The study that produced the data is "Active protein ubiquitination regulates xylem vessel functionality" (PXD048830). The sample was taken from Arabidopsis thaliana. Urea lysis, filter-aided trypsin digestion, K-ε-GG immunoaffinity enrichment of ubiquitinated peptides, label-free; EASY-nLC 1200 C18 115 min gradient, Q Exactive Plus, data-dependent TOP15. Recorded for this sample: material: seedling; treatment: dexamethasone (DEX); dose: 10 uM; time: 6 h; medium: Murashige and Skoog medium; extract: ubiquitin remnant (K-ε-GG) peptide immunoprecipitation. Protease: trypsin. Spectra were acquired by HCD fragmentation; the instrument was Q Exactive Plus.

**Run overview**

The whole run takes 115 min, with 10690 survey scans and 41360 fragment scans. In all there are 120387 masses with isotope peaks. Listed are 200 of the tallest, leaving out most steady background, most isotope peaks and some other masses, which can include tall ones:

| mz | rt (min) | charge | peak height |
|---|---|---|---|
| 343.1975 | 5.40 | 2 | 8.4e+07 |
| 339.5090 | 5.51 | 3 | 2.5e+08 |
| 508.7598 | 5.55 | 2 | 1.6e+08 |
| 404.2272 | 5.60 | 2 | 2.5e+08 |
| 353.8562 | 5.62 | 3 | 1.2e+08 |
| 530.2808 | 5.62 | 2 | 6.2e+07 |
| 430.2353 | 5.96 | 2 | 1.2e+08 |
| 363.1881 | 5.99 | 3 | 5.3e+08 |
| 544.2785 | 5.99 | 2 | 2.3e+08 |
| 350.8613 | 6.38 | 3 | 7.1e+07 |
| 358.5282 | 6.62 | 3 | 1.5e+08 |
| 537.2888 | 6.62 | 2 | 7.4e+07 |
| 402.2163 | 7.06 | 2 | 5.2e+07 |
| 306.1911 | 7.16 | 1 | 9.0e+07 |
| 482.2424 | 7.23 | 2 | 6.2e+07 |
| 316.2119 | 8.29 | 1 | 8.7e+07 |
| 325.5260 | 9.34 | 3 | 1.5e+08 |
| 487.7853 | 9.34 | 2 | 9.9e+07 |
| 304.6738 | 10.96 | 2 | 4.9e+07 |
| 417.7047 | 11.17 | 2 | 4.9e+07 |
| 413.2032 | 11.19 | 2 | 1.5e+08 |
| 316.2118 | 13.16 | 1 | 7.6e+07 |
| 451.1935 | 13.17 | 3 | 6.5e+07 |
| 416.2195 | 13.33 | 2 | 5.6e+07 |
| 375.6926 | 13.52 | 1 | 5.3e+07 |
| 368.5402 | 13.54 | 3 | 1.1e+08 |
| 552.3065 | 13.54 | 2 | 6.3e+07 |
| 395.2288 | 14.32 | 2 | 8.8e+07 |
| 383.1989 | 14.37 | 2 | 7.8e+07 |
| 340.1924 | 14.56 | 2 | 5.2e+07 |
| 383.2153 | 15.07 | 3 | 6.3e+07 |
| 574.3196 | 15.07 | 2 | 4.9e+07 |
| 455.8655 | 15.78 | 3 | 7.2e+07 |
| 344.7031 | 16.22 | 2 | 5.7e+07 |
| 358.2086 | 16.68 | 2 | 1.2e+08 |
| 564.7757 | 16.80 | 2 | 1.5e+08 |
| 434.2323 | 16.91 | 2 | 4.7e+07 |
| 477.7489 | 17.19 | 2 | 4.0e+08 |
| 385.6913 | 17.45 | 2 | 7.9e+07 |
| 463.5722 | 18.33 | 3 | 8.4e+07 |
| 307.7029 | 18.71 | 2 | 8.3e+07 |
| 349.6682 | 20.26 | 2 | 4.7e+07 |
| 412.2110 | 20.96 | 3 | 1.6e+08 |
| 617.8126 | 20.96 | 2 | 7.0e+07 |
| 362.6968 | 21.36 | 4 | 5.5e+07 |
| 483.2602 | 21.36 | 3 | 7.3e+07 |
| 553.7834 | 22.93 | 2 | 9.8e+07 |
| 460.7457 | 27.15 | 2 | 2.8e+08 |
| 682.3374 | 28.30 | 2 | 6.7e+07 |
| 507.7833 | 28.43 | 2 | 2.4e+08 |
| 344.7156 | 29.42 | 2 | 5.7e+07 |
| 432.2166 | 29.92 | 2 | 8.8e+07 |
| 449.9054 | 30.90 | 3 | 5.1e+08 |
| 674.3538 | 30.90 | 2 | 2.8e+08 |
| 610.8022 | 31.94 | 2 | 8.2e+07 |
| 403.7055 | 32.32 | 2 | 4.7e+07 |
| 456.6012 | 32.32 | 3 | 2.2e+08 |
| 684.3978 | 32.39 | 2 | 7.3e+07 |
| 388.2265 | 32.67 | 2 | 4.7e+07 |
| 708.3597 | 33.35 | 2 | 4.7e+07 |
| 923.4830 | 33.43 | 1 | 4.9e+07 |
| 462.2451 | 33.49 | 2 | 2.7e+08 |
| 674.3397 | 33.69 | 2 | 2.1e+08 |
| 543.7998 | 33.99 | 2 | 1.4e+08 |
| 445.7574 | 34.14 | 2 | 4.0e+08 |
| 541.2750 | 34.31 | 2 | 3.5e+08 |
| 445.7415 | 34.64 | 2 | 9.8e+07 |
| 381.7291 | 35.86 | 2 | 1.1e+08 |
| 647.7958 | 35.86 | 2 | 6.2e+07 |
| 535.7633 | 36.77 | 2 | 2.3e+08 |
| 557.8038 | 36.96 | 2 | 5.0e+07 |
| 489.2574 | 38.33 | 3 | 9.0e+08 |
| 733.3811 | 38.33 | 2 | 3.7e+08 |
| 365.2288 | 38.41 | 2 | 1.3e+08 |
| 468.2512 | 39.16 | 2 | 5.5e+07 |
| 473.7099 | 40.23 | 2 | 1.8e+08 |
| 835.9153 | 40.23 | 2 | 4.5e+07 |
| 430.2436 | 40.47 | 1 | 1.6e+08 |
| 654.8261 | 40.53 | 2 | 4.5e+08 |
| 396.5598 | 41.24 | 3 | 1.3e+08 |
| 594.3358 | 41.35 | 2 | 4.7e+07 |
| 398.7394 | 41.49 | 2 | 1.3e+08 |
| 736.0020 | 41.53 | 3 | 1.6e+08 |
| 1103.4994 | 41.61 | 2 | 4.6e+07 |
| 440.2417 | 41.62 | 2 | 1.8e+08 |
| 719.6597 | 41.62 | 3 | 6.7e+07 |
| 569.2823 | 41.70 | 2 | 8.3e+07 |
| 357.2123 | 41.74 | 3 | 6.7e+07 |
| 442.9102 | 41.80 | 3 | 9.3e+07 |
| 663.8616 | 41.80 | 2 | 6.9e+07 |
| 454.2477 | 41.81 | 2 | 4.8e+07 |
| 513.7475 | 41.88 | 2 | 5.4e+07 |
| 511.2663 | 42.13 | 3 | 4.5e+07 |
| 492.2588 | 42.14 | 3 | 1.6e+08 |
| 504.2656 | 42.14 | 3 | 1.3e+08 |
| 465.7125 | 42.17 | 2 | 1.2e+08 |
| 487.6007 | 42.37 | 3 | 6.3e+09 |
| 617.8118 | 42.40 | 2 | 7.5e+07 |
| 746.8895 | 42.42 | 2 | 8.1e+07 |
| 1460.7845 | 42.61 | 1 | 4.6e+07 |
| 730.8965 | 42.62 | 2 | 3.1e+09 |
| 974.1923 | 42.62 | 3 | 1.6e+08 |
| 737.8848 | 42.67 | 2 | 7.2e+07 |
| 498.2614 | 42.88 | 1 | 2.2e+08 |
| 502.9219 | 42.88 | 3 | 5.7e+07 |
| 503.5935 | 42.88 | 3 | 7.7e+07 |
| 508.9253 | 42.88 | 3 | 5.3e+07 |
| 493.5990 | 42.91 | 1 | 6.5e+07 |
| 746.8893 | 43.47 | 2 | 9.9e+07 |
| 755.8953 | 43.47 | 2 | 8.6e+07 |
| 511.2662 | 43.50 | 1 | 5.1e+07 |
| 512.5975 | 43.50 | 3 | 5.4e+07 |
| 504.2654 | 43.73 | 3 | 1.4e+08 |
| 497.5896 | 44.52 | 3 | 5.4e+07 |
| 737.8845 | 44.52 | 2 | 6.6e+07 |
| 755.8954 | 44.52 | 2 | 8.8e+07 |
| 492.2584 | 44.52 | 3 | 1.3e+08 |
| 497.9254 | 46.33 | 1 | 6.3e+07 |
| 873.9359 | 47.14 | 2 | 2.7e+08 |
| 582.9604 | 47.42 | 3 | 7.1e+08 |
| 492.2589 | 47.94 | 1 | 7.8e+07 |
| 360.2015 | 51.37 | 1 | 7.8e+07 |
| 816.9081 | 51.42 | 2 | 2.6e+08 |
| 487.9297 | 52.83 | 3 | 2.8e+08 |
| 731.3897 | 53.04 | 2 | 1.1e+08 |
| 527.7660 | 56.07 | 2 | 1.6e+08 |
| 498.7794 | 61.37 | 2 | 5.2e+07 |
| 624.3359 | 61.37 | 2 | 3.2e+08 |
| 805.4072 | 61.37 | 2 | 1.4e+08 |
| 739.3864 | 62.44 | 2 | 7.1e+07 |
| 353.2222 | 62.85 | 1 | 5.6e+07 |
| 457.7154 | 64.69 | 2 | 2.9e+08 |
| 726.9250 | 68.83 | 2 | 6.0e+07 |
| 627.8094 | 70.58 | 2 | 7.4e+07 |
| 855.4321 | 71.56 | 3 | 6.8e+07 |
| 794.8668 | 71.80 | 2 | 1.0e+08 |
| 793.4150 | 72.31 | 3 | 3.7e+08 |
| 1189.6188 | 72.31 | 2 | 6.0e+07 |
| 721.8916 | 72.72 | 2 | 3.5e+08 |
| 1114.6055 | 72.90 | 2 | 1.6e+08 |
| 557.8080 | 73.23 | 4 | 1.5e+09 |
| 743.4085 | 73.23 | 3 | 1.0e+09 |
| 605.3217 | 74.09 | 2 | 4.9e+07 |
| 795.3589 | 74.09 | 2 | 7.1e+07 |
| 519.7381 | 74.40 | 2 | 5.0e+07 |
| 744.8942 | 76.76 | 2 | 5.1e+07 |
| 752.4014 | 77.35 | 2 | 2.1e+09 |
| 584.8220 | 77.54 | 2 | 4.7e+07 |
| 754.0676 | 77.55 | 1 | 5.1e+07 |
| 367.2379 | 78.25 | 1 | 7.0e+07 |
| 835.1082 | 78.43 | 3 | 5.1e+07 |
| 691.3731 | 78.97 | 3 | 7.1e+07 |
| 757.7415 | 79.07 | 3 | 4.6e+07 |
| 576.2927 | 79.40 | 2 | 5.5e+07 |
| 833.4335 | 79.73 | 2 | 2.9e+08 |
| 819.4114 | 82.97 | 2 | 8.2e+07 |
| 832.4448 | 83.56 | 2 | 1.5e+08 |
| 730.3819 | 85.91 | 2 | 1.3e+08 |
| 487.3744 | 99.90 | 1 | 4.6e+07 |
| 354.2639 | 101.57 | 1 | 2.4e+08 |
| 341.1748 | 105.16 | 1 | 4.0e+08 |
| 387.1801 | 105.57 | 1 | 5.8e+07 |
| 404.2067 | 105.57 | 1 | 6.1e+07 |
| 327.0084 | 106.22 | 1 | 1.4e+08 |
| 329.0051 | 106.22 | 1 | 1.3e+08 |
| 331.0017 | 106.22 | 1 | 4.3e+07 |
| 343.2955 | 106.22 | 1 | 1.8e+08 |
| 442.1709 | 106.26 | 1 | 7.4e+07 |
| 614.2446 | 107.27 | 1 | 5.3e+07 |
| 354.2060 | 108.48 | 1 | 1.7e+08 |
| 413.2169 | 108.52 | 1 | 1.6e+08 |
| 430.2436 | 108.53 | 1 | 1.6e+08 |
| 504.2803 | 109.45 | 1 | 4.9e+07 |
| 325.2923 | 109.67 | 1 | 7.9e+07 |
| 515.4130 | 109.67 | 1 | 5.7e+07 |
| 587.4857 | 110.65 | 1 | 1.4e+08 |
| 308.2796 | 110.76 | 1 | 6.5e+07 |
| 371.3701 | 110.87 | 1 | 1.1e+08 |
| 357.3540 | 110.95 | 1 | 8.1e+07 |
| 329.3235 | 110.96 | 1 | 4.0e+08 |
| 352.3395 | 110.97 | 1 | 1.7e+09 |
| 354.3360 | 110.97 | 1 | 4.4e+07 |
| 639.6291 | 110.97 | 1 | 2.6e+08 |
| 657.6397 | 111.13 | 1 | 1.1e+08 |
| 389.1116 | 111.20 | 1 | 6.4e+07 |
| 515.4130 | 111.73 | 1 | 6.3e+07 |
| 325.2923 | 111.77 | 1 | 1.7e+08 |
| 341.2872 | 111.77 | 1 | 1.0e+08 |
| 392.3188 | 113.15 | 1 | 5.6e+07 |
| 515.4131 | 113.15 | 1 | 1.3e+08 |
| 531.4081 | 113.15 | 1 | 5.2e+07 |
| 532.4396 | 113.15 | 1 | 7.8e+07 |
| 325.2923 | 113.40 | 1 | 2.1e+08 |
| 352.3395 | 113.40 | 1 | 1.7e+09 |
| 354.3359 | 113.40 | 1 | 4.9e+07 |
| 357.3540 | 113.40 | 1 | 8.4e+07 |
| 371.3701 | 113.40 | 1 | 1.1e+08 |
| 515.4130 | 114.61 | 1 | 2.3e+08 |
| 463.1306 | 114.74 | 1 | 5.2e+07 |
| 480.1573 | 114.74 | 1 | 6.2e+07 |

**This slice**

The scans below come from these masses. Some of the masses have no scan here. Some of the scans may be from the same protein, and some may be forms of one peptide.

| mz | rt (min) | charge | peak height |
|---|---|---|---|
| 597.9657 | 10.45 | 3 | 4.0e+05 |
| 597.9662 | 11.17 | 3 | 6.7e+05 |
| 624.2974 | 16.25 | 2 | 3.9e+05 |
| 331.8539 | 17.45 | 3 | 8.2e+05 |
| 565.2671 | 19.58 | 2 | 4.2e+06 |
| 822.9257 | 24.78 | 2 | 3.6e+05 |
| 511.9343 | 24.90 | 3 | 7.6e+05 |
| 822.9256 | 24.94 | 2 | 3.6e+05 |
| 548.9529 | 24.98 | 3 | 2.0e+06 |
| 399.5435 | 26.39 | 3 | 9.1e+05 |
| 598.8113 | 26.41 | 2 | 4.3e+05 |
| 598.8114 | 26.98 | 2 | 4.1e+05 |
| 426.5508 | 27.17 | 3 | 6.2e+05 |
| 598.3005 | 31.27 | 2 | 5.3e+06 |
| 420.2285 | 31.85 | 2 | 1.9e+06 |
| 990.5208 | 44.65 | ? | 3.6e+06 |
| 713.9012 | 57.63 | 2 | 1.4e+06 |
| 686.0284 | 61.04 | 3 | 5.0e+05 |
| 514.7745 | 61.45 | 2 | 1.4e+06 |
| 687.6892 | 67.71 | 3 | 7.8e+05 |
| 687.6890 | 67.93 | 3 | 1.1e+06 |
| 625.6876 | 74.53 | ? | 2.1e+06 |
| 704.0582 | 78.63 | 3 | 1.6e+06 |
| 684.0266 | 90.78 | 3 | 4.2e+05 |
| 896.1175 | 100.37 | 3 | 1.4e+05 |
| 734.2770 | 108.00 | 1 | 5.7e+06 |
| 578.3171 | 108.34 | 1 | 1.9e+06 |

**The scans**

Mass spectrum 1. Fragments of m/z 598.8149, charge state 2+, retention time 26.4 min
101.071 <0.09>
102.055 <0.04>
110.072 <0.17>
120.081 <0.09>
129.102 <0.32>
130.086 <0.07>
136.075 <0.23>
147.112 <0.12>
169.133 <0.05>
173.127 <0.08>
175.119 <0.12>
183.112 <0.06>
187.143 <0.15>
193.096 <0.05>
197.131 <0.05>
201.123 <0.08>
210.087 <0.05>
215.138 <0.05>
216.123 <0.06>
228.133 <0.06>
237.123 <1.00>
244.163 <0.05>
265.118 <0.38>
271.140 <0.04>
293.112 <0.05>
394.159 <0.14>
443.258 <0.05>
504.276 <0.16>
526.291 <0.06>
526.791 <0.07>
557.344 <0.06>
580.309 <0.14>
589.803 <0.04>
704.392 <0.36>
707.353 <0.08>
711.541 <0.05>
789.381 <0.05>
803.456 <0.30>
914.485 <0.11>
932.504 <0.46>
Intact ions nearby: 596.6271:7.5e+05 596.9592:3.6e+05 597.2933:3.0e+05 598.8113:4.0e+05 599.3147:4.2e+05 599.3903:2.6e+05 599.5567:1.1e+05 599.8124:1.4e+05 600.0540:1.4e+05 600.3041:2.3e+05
Interpreted peaks:
y1: 147.112
y3: 504.276
y5: 704.392
y6: 803.456
y7: 932.504
b2: 265.118
b3: 394.159
y1-H2O: 129.102
y1-NH3: 130.086
y7-H2O: 914.485
a2: 237.123
prec-H2O++: 589.803
SL-CO internal: 173.127
SL-H2O internal: 183.112
SL internal: 201.123
YE internal: 293.112
SLK[+114.0429] internal: 443.258
imm(E): 102.055
imm(Y): 136.075
Proposed sequence: TYEVSLK[+114.0429]DK
Est. probability: 0.90
Not ruled out: -
From: DNA damage-binding protein 1a (DDB1A, Q9M0V3) (or a close relative)

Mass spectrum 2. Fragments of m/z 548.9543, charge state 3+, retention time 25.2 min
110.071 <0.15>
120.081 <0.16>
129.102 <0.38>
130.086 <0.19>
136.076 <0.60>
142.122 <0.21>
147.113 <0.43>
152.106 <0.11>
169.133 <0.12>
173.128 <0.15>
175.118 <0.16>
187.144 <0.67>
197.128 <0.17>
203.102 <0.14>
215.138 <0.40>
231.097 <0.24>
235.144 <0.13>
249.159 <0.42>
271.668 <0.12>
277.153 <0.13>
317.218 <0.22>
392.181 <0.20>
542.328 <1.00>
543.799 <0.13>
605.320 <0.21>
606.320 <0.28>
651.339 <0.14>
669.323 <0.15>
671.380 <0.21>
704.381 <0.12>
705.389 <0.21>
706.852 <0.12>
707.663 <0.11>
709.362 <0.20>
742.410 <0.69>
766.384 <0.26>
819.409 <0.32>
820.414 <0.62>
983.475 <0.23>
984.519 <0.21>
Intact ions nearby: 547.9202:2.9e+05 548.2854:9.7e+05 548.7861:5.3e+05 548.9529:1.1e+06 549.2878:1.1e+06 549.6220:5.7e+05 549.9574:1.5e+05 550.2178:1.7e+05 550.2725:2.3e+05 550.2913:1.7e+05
Interpreted peaks:
y1: 147.113
y3: 317.218
y5: 542.328
y5++: 271.668
y7: 742.410
y11++: 651.339
y13++: 766.384
b2: 215.138
y1-H2O: 129.102
y1-NH3: 130.086
y12-H2O++: 706.852
b2-H2O: 197.128
a2: 187.144
TE-CO internal: 203.102
TE internal: 231.097
Proposed sequence: LTETDTK[+114.0429]AEPQGIK
Est. probability: 0.99
Not ruled out: -
From: Ras-related protein RABE1d (RABE1D, Q9LZD4)

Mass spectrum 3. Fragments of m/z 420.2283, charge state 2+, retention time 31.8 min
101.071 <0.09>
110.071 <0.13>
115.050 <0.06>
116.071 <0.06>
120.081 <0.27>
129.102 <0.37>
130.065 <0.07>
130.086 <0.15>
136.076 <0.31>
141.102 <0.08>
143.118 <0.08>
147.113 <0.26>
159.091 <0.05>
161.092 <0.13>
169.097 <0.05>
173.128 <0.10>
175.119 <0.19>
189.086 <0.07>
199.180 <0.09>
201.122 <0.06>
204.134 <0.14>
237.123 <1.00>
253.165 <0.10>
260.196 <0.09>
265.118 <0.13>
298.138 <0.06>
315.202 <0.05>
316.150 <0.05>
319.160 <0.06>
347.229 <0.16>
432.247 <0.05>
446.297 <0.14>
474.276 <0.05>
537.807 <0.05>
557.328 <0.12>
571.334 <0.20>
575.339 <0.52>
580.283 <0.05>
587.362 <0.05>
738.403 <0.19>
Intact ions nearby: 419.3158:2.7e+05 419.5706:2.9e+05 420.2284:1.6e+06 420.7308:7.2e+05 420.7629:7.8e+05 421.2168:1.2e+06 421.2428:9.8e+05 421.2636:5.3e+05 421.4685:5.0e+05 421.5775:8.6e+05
Compared with scan 1, the neutral mass is about 357.17 Da lighter. The peaks in common include scan 1's b2 and y1. Shifted by that mass: scan 1's y7 to 575.339 (y5 here).
Interpreted peaks:
y1: 147.113
y2: 260.196
y3: 347.229
y4: 446.297
y5: 575.339
y6: 738.403
b2: 265.118
y1-H2O: 129.102
y1-NH3: 130.086
y5-H2O: 557.328
a2: 237.123
SL-CO internal: 173.128
SL internal: 201.122
EVS-H2O internal: 298.138
EVS internal: 316.150
imm(Y): 136.076
Proposed sequence: TYEVSLK
Est. probability: 0.99
Not ruled out: -
From: DNA damage-binding protein 1a (DDB1A, Q9M0V3) (or a close relative)

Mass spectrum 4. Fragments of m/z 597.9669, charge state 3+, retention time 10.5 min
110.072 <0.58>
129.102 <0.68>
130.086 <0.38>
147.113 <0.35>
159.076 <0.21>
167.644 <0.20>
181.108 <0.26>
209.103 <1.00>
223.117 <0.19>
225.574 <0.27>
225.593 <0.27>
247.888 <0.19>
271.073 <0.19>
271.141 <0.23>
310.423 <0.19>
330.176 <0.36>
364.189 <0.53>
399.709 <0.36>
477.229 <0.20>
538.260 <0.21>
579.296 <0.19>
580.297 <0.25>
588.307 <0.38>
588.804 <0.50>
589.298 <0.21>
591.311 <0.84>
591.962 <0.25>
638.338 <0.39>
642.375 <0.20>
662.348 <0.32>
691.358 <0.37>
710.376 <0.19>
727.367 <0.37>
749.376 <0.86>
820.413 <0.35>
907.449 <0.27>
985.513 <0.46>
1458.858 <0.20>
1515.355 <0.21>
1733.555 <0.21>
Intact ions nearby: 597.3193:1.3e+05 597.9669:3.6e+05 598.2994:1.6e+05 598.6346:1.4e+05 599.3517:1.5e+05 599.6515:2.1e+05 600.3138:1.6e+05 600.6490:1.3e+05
Interpreted peaks:
y1: 147.113
y6: 591.311
y7: 662.348
y8: 749.376
y9: 820.413
y10: 907.449
b2: 330.176
b7: 727.367
b7++: 364.189
b8++: 399.709
y1-H2O: 129.102
y1-NH3: 130.086
prec-H2O+++: 591.962
AS internal: 159.076
Proposed sequence: SK[+114.0429]PASAAASSASAGTSQAK
Est. probability: 0.99
Not ruled out: -
From: Ubiquitin receptor RAD23c (RAD23C, Q84L31)

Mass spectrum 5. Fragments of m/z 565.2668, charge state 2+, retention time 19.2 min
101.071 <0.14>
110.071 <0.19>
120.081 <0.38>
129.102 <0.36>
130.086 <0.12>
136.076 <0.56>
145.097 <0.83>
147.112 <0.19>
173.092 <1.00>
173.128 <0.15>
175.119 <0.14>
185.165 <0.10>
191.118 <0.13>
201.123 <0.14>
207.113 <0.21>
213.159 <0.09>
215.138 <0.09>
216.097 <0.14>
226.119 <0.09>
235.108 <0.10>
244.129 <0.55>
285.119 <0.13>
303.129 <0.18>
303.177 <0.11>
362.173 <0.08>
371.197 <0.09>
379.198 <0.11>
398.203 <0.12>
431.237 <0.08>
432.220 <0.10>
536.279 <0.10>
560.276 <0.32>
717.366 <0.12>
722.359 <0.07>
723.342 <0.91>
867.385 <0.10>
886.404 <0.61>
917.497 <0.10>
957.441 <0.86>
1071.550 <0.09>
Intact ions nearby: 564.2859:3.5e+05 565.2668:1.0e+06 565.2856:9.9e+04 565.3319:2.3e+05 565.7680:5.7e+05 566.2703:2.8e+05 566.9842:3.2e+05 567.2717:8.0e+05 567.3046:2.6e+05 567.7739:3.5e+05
Interpreted peaks:
y1: 175.119
y3: 303.177
y4: 432.220
y5: 560.276
y6: 723.342
y6++: 362.173
y7: 886.404
y8: 957.441
b2: 173.092
b3: 244.129
b3-H2O: 226.119
a2: 145.097
AY-CO internal: 207.113
AY internal: 235.108
imm(Q): 101.071
imm(Y): 136.076
Proposed sequence: TAAYYQQ[+0.9840]GAR
Est. probability: 0.55
Not ruled out: TAAYYQ[+0.9840]QGAR (confidence 0.45)
The doubt is over which residue is modified.
From: Fructose-bisphosphate aldolase 2, chloroplastic (FBA2, Q944G9) (or a close relative)

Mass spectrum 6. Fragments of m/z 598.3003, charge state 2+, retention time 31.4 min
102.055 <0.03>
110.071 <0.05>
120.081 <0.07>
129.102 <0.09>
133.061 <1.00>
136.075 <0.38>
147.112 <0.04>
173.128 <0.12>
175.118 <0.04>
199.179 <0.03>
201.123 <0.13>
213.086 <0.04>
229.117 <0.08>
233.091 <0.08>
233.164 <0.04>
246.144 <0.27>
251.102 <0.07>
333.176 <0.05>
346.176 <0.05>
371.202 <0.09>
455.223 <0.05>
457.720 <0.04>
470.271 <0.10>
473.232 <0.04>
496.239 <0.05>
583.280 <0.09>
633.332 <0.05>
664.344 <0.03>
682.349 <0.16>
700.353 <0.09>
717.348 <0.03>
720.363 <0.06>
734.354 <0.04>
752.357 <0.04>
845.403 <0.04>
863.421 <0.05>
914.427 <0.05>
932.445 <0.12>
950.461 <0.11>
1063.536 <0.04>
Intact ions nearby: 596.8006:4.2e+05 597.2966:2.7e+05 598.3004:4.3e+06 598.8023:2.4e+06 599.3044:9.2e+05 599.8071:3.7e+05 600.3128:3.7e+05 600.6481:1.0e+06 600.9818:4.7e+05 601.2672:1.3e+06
Interpreted peaks:
y1: 133.061
y2: 246.144
y3: 333.176
y4: 496.239
b3: 473.232
b6: 700.353
b7: 863.421
b8: 950.461
b9: 1063.536
y2-NH3: 229.117
b2-H2O: 213.086
b3-H2O: 455.223
b5-H2O: 583.280
b6-H2O: 682.349
b7-H2O: 845.403
b8-H2O: 932.445
a1: 102.055
SL-CO internal: 173.128
SL internal: 201.123
YS-H2O internal: 233.091
YS internal: 251.102
K[+114.0429]GA internal: 371.202
K[+114.0429]GAV internal: 470.271
imm(Y): 136.075
Proposed sequence: ETK[+114.0429]GAVYSLN
Est. probability: 0.99
Not ruled out: -
From: DNA damage-binding protein 1a (DDB1A, Q9M0V3) (or a close relative)

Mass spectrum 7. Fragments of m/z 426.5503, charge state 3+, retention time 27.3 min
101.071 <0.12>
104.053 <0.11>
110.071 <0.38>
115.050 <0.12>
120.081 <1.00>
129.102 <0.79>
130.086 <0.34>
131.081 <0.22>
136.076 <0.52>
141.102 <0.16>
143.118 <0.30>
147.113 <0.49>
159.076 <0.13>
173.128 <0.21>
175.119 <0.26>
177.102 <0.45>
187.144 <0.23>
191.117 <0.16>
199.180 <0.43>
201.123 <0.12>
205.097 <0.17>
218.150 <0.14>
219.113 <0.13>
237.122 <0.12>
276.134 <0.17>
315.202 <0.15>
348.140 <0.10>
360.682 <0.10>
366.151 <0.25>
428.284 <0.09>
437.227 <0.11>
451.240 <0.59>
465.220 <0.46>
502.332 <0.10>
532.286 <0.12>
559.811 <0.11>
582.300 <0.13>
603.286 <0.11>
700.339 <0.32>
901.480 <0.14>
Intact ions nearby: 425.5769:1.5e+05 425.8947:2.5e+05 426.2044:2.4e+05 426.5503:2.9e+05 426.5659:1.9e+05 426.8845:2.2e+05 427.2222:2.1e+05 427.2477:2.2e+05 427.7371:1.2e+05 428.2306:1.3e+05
Interpreted peaks:
y1: 147.113
y5: 603.286
y6: 700.339
b3: 366.151
b4: 465.220
y1-H2O: 129.102
y1-NH3: 130.086
b3-H2O: 348.140
a4: 437.227
imm(H): 110.071
imm(F): 120.081
Proposed sequence: HNNVIPN[+0.9840]GHFK
Est. probability: 0.90
Not ruled out: -
From: Large ribosomal subunit protein eL13z (RPL13B, P41127) (or a close relative)

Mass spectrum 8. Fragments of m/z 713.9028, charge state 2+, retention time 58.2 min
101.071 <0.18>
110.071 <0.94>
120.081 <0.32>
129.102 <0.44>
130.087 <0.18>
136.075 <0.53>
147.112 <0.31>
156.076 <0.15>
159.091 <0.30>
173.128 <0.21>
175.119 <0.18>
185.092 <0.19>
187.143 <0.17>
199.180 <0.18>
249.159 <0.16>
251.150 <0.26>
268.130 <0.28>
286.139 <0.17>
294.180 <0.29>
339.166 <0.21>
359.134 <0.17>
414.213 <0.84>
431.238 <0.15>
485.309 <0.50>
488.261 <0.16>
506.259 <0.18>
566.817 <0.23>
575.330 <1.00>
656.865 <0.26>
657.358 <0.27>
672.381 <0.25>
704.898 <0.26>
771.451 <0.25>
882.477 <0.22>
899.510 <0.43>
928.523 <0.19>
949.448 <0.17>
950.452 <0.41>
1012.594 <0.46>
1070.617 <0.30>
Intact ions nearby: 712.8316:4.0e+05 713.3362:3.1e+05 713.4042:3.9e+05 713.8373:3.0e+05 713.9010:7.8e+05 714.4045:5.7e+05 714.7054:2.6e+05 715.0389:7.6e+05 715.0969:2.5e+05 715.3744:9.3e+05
Interpreted peaks:
y1: 147.112
y2: 294.180
y3: 431.238
y4: 488.261
y6: 672.381
y7: 771.451
y8: 899.510
y9: 1012.594
y10++: 575.330
y11++: 656.865
b3: 414.213
b10++: 566.817
y1-H2O: 129.102
y1-NH3: 130.087
y8-NH3: 882.477
a2: 249.159
prec-NH3++: 704.898
HL internal: 251.150
imm(Q): 101.071
imm(H): 110.071
imm(F): 120.081
imm(Y): 136.075
Proposed sequence: LYHLQVALGHFK via the M+1 peak
Est. probability: 0.90
Not ruled out: -
From: Glutathione S-transferase DHAR1, mitochondrial (DHAR1, Q9FWR4)

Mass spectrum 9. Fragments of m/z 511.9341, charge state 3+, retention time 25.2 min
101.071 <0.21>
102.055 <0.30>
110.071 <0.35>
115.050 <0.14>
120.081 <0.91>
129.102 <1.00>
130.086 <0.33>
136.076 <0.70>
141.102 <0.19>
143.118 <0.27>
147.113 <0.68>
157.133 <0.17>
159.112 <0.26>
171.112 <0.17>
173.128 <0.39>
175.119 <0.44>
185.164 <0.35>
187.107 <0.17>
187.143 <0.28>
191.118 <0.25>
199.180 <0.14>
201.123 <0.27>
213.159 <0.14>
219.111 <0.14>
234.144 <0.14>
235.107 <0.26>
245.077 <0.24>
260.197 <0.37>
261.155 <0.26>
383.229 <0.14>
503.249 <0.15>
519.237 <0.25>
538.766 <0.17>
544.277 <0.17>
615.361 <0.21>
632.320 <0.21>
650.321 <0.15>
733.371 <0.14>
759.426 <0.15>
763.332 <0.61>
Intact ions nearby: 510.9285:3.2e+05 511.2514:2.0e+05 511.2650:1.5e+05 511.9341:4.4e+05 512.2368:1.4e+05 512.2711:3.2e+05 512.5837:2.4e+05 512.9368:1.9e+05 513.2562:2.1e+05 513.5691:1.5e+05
Interpreted peaks:
y1: 147.113
y2: 261.155
y4: 519.237
y5: 632.320
y6: 733.371
b2: 213.159
y1-H2O: 129.102
y1-NH3: 130.086
a2: 185.164
imm(E): 102.055
Proposed sequence: VLK[+114.0429]DETTIEENK via the M+1 peak
Est. probability: 0.99
Not ruled out: -
From: Ubiquitin receptor RAD23c (RAD23C, Q84L31)

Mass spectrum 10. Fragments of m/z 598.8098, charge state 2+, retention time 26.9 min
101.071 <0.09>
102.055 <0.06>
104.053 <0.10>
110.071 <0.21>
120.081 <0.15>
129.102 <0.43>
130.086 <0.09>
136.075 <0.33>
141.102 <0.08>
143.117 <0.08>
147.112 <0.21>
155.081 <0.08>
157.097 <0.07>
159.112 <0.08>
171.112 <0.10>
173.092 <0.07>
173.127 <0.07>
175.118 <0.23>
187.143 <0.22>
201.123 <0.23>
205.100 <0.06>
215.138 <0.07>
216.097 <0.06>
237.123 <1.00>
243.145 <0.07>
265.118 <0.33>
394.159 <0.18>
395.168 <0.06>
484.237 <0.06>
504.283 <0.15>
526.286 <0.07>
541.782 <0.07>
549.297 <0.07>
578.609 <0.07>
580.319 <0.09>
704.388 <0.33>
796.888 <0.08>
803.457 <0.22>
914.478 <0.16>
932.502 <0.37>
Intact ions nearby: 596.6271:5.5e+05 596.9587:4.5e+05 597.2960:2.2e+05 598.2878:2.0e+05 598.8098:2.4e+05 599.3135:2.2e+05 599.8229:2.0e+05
The same precursor as scan 1. Recurring here: scan 1's b2, b3, y1, y3, y5, y6 and y7.
Interpreted peaks:
y1: 147.112
y3: 504.283
y5: 704.388
y6: 803.457
y7: 932.502
b2: 265.118
b3: 394.159
y1-H2O: 129.102
y1-NH3: 130.086
y7-H2O: 914.478
a2: 237.123
SL-CO internal: 173.127
SL internal: 201.123
imm(E): 102.055
imm(Y): 136.075
Proposed sequence: TYEVSLK[+114.0429]DK
Est. probability: 0.99
Not ruled out: -
From: DNA damage-binding protein 1a (DDB1A, Q9M0V3) (or a close relative)

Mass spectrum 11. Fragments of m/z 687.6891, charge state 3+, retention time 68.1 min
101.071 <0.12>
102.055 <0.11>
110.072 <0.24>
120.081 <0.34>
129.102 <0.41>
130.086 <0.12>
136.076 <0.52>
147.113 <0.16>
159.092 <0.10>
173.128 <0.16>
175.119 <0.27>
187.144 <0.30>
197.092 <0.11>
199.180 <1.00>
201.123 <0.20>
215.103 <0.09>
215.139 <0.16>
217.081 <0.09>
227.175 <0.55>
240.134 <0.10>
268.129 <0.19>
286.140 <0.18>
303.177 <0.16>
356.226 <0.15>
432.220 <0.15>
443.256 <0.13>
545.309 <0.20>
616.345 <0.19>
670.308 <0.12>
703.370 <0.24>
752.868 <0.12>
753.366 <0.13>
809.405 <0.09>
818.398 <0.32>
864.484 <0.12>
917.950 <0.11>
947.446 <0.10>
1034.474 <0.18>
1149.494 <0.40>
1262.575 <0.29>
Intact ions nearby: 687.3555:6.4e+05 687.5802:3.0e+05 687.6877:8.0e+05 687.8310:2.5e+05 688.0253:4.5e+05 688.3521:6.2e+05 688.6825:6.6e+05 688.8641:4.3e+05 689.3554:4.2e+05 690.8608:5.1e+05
Interpreted peaks:
y1: 175.119
y2: 303.177
y3: 432.220
y4: 545.309
y5: 616.345
y6: 703.370
y7: 818.398
y8: 947.446
y9: 1034.474
y10: 1149.494
y11: 1262.575
y12++: 752.868
y13++: 809.405
b2: 227.175
b4: 443.256
a2: 199.180
SL-CO internal: 173.128
SL internal: 201.123
ES internal: 217.081
LK[+114.0429] internal: 356.226
imm(Q): 101.071
imm(E): 102.055
y12++ M+1: 753.366
Proposed sequence: LLESLK[+114.0429]LDSEDSALEQR via the M+1 peak
Est. probability: 0.99
Not ruled out: -
From: Protein NCA1 (NCA1, Q9M2V1)

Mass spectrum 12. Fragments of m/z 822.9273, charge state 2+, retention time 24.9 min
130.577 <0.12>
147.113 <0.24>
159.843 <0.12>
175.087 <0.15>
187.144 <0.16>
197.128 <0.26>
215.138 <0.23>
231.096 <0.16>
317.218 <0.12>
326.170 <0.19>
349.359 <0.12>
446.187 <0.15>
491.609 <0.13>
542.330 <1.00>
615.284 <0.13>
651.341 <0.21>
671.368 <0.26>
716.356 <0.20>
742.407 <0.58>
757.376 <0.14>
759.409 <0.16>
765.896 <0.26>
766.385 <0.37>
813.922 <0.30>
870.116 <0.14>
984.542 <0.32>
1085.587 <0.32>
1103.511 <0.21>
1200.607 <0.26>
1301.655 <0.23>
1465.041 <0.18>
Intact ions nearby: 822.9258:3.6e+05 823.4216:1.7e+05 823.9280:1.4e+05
Same neutral mass as scan 2, at another charge and at about the same time. Shared peaks include scan 2's b2, y1, y3, y5, y7, y11++ and y13++.
Interpreted peaks:
y1: 147.113
y3: 317.218
y5: 542.330
y6: 671.368
y7: 742.407
y8: 984.542
y9: 1085.587
y10: 1200.607
y11: 1301.655
y11++: 651.341
y13++: 766.385
b2: 215.138
b9: 1103.511
y13-H2O++: 757.376
b2-H2O: 197.128
b3-H2O: 326.170
a2: 187.144
prec-H2O++: 813.922
TE internal: 231.096
Proposed sequence: LTETDTK[+114.0429]AEPQGIK
Est. probability: 0.99
Not ruled out: -
From: Ras-related protein RABE1d (RABE1D, Q9LZD4)

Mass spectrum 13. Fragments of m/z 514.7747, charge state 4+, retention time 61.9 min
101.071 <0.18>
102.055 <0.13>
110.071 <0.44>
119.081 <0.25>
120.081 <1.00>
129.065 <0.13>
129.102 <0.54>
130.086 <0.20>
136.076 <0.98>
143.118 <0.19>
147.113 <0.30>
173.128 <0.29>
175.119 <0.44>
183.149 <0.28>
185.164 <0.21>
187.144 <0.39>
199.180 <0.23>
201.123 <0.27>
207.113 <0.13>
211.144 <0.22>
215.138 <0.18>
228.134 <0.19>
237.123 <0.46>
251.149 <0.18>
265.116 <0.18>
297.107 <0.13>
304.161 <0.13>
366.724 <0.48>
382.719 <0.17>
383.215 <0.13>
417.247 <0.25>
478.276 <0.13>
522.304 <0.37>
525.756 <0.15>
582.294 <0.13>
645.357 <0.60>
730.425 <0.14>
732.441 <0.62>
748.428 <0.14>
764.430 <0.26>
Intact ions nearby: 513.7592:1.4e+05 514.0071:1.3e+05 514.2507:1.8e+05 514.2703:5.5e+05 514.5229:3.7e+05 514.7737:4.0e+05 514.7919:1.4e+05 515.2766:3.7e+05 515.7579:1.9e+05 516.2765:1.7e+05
Interpreted peaks:
y1: 175.119
y2: 304.161
y3: 417.247
y5: 645.357
b2: 228.134
b4: 478.276
imm(E): 102.055
imm(H): 110.071
imm(Y): 136.076
Proposed sequence: LNLHPDAK[+114.0429]GSYVEVLER via the M+2 peak
Est. probability: 0.90
Not ruled out: -
From: DNA damage-binding protein 1a (DDB1A, Q9M0V3)

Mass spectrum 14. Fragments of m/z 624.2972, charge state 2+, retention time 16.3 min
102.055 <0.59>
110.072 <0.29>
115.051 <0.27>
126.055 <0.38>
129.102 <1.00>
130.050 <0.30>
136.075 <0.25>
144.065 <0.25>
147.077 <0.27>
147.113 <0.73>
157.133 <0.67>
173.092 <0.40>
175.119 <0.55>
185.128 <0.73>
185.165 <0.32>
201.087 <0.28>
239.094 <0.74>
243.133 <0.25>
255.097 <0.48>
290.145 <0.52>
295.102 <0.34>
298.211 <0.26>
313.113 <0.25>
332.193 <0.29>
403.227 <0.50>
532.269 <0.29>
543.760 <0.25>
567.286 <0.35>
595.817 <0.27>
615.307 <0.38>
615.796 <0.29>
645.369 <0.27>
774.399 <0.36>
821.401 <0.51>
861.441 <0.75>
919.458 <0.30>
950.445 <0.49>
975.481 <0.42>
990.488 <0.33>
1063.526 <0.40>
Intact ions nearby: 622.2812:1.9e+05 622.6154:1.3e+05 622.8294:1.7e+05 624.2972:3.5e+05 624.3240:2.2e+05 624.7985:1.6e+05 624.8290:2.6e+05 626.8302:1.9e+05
Interpreted peaks:
y1: 175.119
y2: 290.145
y3: 403.227
y4: 645.369
y5: 774.399
y6: 861.441
y7: 975.481
b1: 144.065
y8-H2O++: 543.760
b2-H2O: 255.097
imm(E): 102.055
Proposed sequence: [+42.0106]-TENSEK[+114.0429]IDR
Est. probability: 0.99
Not ruled out: -
From: 1-aminocyclopropane-1-carboxylate oxidase homolog 10 (At5g43450, Q9LSW6)

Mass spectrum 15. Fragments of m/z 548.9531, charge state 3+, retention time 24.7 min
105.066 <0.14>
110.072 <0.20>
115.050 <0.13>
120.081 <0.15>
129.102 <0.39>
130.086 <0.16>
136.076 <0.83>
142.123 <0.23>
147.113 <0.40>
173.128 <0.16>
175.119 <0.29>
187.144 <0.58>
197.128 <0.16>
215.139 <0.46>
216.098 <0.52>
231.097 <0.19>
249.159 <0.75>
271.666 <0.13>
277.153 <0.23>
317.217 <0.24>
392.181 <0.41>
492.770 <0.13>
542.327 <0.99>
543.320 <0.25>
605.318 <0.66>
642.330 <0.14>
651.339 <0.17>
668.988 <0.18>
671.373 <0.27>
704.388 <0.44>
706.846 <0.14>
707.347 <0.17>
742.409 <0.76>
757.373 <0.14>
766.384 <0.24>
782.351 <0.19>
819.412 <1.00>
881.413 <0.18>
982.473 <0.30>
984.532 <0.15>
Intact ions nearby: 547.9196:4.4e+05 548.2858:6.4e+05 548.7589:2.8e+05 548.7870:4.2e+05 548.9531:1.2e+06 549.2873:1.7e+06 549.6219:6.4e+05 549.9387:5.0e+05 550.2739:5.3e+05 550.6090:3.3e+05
Same neutral mass as scan 12, at another charge and at about the same time. Shared peaks include scan 12's y1, y3, y5, y6, y7, y8, y11++ and y13++.
Interpreted peaks:
y1: 147.113
y3: 317.217
y5: 542.327
y5++: 271.666
y6: 671.373
y7: 742.409
y8: 984.532
y8++: 492.770
y11++: 651.339
y13++: 766.384
b2: 215.139
y1-H2O: 129.102
y1-NH3: 130.086
y11-H2O++: 642.330
y12-H2O++: 706.846
y12-NH3++: 707.347
y13-H2O++: 757.373
b2-H2O: 197.128
a2: 187.144
TE internal: 231.097
Proposed sequence: LTETDTK[+114.0429]AEPQGIK
Est. probability: 0.99
Not ruled out: -
From: Ras-related protein RABE1d (RABE1D, Q9LZD4)

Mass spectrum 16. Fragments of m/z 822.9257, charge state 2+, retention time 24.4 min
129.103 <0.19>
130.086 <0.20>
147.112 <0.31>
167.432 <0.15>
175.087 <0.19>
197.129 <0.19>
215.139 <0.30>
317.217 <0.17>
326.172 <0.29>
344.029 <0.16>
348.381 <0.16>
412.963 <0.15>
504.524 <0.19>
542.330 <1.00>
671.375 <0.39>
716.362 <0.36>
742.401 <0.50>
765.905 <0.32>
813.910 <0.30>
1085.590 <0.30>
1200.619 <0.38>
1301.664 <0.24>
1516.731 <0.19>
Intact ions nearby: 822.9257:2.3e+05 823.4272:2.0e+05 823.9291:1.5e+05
Same neutral mass as scan 15, in a different charge state and at about the same time. The peaks in common include scan 15's b2, y1, y3, y5, y6 and y7.
Interpreted peaks:
y1: 147.112
y3: 317.217
y5: 542.330
y6: 671.375
y7: 742.401
y9: 1085.590
y10: 1200.619
y11: 1301.664
b2: 215.139
y1-H2O: 129.103
y1-NH3: 130.086
b2-H2O: 197.129
b3-H2O: 326.172
prec-H2O++: 813.910
Proposed sequence: LTETDTK[+114.0429]AEPQGIK
Est. probability: 0.99
Not ruled out: -
From: Ras-related protein RABE1d (RABE1D, Q9LZD4)

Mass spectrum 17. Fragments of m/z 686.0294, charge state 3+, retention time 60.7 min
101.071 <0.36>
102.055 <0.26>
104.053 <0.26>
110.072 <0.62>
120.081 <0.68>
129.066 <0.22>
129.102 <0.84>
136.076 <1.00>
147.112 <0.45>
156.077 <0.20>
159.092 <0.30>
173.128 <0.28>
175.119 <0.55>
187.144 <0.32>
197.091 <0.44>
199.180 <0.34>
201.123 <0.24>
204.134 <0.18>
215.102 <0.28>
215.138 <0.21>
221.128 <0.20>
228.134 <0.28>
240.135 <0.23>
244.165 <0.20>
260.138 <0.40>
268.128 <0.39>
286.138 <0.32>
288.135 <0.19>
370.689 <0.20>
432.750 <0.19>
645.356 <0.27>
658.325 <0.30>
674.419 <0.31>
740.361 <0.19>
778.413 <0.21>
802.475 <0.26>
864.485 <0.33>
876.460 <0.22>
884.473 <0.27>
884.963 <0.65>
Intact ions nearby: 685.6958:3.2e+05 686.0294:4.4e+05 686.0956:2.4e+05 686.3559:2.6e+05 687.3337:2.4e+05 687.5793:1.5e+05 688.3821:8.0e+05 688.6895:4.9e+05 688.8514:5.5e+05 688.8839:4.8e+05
Interpreted peaks:
y1: 175.119
y5: 645.356
y12++: 740.361
b2: 228.134
imm(E): 102.055
imm(H): 110.072
imm(Y): 136.076
Proposed sequence: LNLHPDAK[+114.0429]GSYVEVLER via the M+2 peak
Est. probability: 0.30
Not ruled out: TWGGRPENVNAAQTTLLAR via the M+1 peak (confidence 0.25); another sequence or form (confidence 0.45)
More than one sequence is compatible with the scan.
From: DNA damage-binding protein 1a (DDB1A, Q9M0V3), if the peptide is right

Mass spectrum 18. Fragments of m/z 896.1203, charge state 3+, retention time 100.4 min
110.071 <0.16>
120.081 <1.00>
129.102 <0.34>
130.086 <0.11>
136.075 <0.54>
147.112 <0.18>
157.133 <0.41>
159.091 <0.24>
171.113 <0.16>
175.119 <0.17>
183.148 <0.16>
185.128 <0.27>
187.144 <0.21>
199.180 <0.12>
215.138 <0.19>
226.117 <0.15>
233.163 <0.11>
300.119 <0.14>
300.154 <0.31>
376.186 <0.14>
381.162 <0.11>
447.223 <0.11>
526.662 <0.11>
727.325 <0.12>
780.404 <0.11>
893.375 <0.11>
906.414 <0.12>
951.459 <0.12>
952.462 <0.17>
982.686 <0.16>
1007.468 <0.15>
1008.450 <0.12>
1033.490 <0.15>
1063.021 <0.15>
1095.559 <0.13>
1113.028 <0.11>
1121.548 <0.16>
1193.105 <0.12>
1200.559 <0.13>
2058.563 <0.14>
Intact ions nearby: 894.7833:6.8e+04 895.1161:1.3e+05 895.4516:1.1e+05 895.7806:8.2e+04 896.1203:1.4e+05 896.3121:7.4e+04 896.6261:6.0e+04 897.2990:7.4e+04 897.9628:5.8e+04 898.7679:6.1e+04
Interpreted peaks: none made
Proposed sequence: none found

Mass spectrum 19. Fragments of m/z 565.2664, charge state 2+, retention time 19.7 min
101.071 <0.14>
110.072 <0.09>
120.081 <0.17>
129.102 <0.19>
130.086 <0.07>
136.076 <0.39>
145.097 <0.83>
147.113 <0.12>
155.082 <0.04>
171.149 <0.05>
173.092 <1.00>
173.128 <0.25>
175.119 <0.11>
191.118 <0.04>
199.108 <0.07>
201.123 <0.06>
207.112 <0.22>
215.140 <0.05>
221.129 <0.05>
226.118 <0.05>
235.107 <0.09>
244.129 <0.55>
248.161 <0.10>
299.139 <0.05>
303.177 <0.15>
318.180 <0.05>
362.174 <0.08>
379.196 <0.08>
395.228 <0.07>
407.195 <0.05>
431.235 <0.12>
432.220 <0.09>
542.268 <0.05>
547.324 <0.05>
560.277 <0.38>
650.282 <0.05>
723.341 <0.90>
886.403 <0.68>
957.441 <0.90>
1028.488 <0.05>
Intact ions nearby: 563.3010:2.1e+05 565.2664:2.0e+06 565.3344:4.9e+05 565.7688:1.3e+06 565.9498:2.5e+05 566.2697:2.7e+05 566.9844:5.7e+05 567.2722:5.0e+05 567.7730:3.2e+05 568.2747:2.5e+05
Interpreted peaks:
y1: 175.119
y3: 303.177
y4: 432.220
y5: 560.277
y6: 723.341
y6++: 362.174
y7: 886.403
y8: 957.441
y9: 1028.488
b2: 173.092
b3: 244.129
b4: 407.195
b2-H2O: 155.082
b3-H2O: 226.118
a2: 145.097
a4: 379.196
AY-CO internal: 207.112
AY internal: 235.107
imm(Q): 101.071
imm(Y): 136.076
Proposed sequence: TAAYYQQ[+0.9840]GAR
Est. probability: 0.50
Not ruled out: TAAYYQ[+0.9840]QGAR (confidence 0.45)
The doubt is over which residue is modified.
From: Fructose-bisphosphate aldolase 2, chloroplastic (FBA2, Q944G9) (or a close relative)

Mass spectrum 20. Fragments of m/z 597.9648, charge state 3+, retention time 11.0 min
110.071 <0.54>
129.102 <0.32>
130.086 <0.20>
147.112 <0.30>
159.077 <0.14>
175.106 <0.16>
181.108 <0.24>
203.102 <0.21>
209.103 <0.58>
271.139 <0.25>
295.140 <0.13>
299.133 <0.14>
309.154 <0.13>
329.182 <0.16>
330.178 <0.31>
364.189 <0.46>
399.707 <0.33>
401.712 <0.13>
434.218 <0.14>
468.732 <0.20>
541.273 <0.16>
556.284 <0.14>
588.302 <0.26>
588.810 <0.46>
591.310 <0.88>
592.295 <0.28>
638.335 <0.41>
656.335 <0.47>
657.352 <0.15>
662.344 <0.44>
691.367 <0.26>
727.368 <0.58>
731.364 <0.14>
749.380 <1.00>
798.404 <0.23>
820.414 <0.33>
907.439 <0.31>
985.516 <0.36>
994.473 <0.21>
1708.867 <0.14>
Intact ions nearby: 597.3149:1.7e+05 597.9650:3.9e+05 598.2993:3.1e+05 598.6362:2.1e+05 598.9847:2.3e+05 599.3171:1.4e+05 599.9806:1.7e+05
Same precursor as scan 4. Recurring here: that scan's b7++, b8++, y1, y6, y7, y8, y9 and y10.
Interpreted peaks:
y1: 147.112
y6: 591.310
y7: 662.344
y8: 749.380
y9: 820.414
y10: 907.439
y11: 994.473
b2: 330.178
b6: 656.335
b7: 727.368
b7++: 364.189
b8: 798.404
b8++: 399.707
y1-H2O: 129.102
y1-NH3: 130.086
y3-NH3: 329.182
y8-H2O: 731.364
y9-H2O++: 401.712
b6-H2O: 638.335
b9-H2O++: 434.218
prec-NH3+++: 592.295
AS internal: 159.077
Proposed sequence: SK[+114.0429]PASAAASSASAGTSQAK
Est. probability: 0.99
Not ruled out: -
From: Ubiquitin receptor RAD23c (RAD23C, Q84L31)

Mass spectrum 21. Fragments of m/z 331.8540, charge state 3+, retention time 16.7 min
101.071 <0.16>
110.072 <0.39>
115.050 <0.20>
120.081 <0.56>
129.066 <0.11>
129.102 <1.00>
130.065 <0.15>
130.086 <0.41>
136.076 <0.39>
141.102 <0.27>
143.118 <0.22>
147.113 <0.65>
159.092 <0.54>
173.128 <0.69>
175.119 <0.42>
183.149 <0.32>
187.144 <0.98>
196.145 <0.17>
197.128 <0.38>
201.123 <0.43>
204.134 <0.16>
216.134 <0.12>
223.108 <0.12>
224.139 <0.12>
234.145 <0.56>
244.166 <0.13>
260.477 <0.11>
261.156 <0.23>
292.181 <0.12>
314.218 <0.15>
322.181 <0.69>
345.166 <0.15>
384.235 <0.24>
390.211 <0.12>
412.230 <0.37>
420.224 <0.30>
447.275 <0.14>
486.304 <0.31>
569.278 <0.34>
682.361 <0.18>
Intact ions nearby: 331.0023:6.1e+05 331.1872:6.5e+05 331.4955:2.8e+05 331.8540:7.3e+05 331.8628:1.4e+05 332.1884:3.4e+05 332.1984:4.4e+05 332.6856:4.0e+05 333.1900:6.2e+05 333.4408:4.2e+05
Interpreted peaks:
y1: 175.119
y5: 569.278
y6: 682.361
y7++: 390.211
y7+++: 260.477
b2-H2O: 197.128
a2: 187.144
imm(H): 110.072
Proposed sequence: TIPLGEHAR
Est. probability: 0.50
Not ruled out: TIPIGEHAR (confidence 0.50)
The I/L forms fit the peaks equally well.
From: DNA damage-binding protein 1a (DDB1A, Q9M0V3) (or a close relative)

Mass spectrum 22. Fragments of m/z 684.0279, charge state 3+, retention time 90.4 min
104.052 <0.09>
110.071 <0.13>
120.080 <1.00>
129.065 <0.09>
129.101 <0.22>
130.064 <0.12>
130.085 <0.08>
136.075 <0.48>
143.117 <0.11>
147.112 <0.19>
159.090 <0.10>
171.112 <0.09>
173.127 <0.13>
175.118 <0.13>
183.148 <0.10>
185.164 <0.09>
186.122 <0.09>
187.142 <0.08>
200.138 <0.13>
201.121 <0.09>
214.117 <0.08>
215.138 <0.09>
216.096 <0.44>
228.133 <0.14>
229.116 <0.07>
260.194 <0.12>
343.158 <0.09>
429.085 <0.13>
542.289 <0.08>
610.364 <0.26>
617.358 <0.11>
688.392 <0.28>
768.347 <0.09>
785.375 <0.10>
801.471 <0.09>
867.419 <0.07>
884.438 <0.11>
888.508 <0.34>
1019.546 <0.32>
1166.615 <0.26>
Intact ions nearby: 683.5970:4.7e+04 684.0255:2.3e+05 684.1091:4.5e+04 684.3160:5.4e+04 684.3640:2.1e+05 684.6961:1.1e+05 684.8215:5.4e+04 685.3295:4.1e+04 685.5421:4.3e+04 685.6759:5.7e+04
Interpreted peaks:
y1: 147.112
y2: 260.194
y4: 617.358
y5: 688.392
y6: 801.471
y7: 888.508
y8: 1019.546
y9: 1166.615
b2: 216.096
b5: 542.289
b7: 785.375
b8: 884.438
y1-H2O: 129.101
y1-NH3: 130.085
b7-NH3: 768.347
b8-NH3: 867.419
SI-CO internal: 173.127
NV-CO internal: 186.122
NL-CO internal: 200.138
SI internal: 201.121
NV internal: 214.117
NL internal: 228.133
VE internal: 229.116
NVE internal: 343.158
imm(M): 104.052
imm(F): 120.080
Proposed sequence: TNLNVENVFMSIAK[+114.0429]DIK
Est. probability: 0.99
Not ruled out: -
From: Ras-related protein RABE1d (RABE1D, Q9LZD4)

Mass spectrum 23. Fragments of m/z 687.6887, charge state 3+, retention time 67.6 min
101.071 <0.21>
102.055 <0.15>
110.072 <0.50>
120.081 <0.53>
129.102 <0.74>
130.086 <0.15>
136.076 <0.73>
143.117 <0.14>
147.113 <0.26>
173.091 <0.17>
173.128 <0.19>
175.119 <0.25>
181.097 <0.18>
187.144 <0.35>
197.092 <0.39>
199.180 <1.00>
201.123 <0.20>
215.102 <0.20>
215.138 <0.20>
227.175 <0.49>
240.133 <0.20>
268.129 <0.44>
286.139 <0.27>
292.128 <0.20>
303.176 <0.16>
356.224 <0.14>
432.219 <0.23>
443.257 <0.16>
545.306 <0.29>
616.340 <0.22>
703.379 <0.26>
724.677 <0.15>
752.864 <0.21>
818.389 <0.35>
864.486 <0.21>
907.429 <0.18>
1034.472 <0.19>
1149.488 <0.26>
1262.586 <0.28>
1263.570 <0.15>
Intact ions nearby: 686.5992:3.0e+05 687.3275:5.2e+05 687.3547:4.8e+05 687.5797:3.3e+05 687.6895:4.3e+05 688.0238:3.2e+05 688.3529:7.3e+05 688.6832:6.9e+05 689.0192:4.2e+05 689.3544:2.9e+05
Interpreted peaks:
y1: 175.119
y2: 303.176
y3: 432.219
y4: 545.306
y5: 616.340
y6: 703.379
y7: 818.389
y9: 1034.472
y10: 1149.488
y11: 1262.586
y12++: 752.864
b2: 227.175
b3: 356.224
b4: 443.257
a2: 199.180
imm(Q): 101.071
imm(E): 102.055
Proposed sequence: LLESLK[+114.0429]LDSEDSALEQR via the M+1 peak
Est. probability: 0.99
Not ruled out: -
From: Protein NCA1 (NCA1, Q9M2V1)

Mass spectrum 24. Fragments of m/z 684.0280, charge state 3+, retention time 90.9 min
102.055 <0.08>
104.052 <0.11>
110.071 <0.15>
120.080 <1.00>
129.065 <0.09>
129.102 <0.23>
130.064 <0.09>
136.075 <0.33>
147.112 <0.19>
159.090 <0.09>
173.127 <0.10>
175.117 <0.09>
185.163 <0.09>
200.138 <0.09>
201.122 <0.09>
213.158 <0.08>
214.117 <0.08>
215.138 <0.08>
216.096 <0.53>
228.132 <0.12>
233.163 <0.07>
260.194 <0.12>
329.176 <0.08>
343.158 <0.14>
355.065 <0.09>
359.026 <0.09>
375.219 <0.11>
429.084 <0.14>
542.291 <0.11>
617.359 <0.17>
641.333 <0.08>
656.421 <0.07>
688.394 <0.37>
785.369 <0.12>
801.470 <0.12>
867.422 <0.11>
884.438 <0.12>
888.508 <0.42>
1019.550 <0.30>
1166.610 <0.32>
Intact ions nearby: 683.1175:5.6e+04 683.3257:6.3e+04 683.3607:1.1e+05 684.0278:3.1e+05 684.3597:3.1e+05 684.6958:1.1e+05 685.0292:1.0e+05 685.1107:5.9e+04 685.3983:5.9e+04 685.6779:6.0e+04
Same precursor as scan 22. Shared peaks include that scan's y1, y2, y4, y5, y6, y7, y8 and y9.
Interpreted peaks:
y1: 147.112
y2: 260.194
y3: 375.219
y4: 617.359
y5: 688.394
y6: 801.470
y7: 888.508
y8: 1019.550
y9: 1166.610
b2: 216.096
b3: 329.176
b5: 542.291
b7: 785.369
b8: 884.438
y1-H2O: 129.102
b8-NH3: 867.422
SI-CO internal: 173.127
NL-CO internal: 200.138
SI internal: 201.122
NV internal: 214.117
NL internal: 228.132
NVE internal: 343.158
imm(E): 102.055
imm(M): 104.052
imm(F): 120.080
Proposed sequence: TNLNVENVFMSIAK[+114.0429]DIK
Est. probability: 0.99
Not ruled out: -
From: Ras-related protein RABE1d (RABE1D, Q9LZD4)

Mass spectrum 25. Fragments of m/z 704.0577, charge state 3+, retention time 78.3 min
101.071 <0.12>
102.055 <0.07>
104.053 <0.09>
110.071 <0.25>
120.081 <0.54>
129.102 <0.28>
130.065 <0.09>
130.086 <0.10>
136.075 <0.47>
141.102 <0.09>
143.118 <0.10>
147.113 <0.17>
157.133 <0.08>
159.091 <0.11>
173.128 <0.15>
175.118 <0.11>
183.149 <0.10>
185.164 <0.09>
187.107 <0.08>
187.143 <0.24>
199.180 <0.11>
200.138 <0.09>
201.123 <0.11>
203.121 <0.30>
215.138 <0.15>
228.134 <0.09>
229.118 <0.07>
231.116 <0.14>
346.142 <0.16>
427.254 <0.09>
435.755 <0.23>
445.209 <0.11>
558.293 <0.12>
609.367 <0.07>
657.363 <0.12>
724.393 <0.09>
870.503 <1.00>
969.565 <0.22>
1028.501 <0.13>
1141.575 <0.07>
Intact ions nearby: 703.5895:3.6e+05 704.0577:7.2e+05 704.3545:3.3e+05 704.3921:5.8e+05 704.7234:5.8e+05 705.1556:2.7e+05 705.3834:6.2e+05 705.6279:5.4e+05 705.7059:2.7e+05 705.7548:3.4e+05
Interpreted peaks:
y1: 147.113
y7: 870.503
y7++: 435.755
y8: 969.565
b2: 231.116
b3: 346.142
b4: 445.209
b5: 558.293
b6: 657.363
b9: 1028.501
b10: 1141.575
y1-H2O: 129.102
y1-NH3: 130.086
a2: 203.121
NI-CO internal: 200.138
VE-CO internal: 201.123
NI internal: 228.134
VE internal: 229.118
VDVL internal: 427.254
PGIK[+114.0429]V internal: 609.367
PGIK[+114.0429]VD internal: 724.393
imm(Q): 101.071
imm(E): 102.055
imm(M): 104.053
Proposed sequence: MVDVLVEQNIVPGIK[+114.0429]VDK
Est. probability: 0.99
Not ruled out: -
From: Fructose-bisphosphate aldolase 2, chloroplastic (FBA2, Q944G9) (or a close relative)

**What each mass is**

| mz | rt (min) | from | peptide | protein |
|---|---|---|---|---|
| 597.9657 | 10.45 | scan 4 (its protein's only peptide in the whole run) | SK[+114.0429]PASAAASSASAGTSQAK | RAD23C (rests on one peptide) |
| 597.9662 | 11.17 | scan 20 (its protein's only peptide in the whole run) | SK[+114.0429]PASAAASSASAGTSQAK | RAD23C (rests on one peptide) |
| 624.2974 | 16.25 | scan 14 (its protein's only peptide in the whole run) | [+42.0106]-TENSEK[+114.0429]IDR | At5g43450 (rests on one peptide) |
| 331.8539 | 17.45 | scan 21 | TIPLGEHAR (I or L uncertain) | DDB1A (or a close relative) |
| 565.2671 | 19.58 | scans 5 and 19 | TAAYYQQ[+0.9840]GAR (site uncertain) | FBA2 (or a close relative) |
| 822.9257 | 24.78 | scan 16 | LTETDTK[+114.0429]AEPQGIK | RABE1D |
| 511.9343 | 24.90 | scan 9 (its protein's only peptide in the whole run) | VLK[+114.0429]DETTIEENK via the M+1 peak | RAD23C (rests on one peptide) |
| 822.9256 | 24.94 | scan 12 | LTETDTK[+114.0429]AEPQGIK | RABE1D |
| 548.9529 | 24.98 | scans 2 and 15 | LTETDTK[+114.0429]AEPQGIK | RABE1D |
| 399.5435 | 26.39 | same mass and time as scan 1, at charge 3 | TYEVSLK[+114.0429]DK | DDB1A (or a close relative) |
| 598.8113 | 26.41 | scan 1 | TYEVSLK[+114.0429]DK | DDB1A (or a close relative) |
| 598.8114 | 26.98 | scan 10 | TYEVSLK[+114.0429]DK | DDB1A (or a close relative) |
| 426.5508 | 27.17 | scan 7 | HNNVIPN[+0.9840]GHFK | RPL13B (or a close relative) |
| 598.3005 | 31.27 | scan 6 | ETK[+114.0429]GAVYSLN | DDB1A (or a close relative) |
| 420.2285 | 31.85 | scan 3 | TYEVSLK | DDB1A (or a close relative) |
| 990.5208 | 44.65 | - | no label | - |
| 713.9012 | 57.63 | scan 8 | LYHLQVALGHFK via the M+1 peak | DHAR1 |
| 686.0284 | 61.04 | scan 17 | LNLHPDAK[+114.0429]GSYVEVLER via the M+2 peak (only a guess) | DDB1A, if the peptide is right |
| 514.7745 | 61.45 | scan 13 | LNLHPDAK[+114.0429]GSYVEVLER via the M+2 peak | DDB1A |
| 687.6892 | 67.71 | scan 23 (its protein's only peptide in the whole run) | LLESLK[+114.0429]LDSEDSALEQR via the M+1 peak | NCA1 (rests on one peptide) |
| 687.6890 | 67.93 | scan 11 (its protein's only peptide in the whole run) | LLESLK[+114.0429]LDSEDSALEQR via the M+1 peak | NCA1 (rests on one peptide) |
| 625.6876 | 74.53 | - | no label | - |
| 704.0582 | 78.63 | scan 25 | MVDVLVEQNIVPGIK[+114.0429]VDK | FBA2 (or a close relative) |
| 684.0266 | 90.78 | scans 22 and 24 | TNLNVENVFMSIAK[+114.0429]DIK | RABE1D |
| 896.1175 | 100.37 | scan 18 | no label | - |
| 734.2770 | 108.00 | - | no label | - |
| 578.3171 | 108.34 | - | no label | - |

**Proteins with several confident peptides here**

- Scans 1, 3, 6, 10, 13 and 21: 5 peptides of DNA damage-binding protein 1a (DDB1A, Q9M0V3). These scans cover residues 192-200, 328-344, 708-716 and 820-829 of its 1088 residues. 4 of the peptides could also come from a close relative. Scan 17 may belong here too.
- Scans 2, 12, 15, 16, 22 and 24: 2 peptides of Ras-related protein RABE1d (RABE1D, Q9LZD4). These scans cover residues 162-178 and 181-194 of its 216 residues.
- Scans 4, 9 and 20: 2 peptides of Ubiquitin receptor RAD23c (RAD23C, Q84L31). These scans cover residues 52-63 and 77-95 of its 419 residues.
- Scans 5, 19 and 25: 2 peptides of Fructose-bisphosphate aldolase 2, chloroplastic (FBA2, Q944G9). These scans cover residues 132-149 and 173-182 of its 398 residues. Each could also come from a close relative.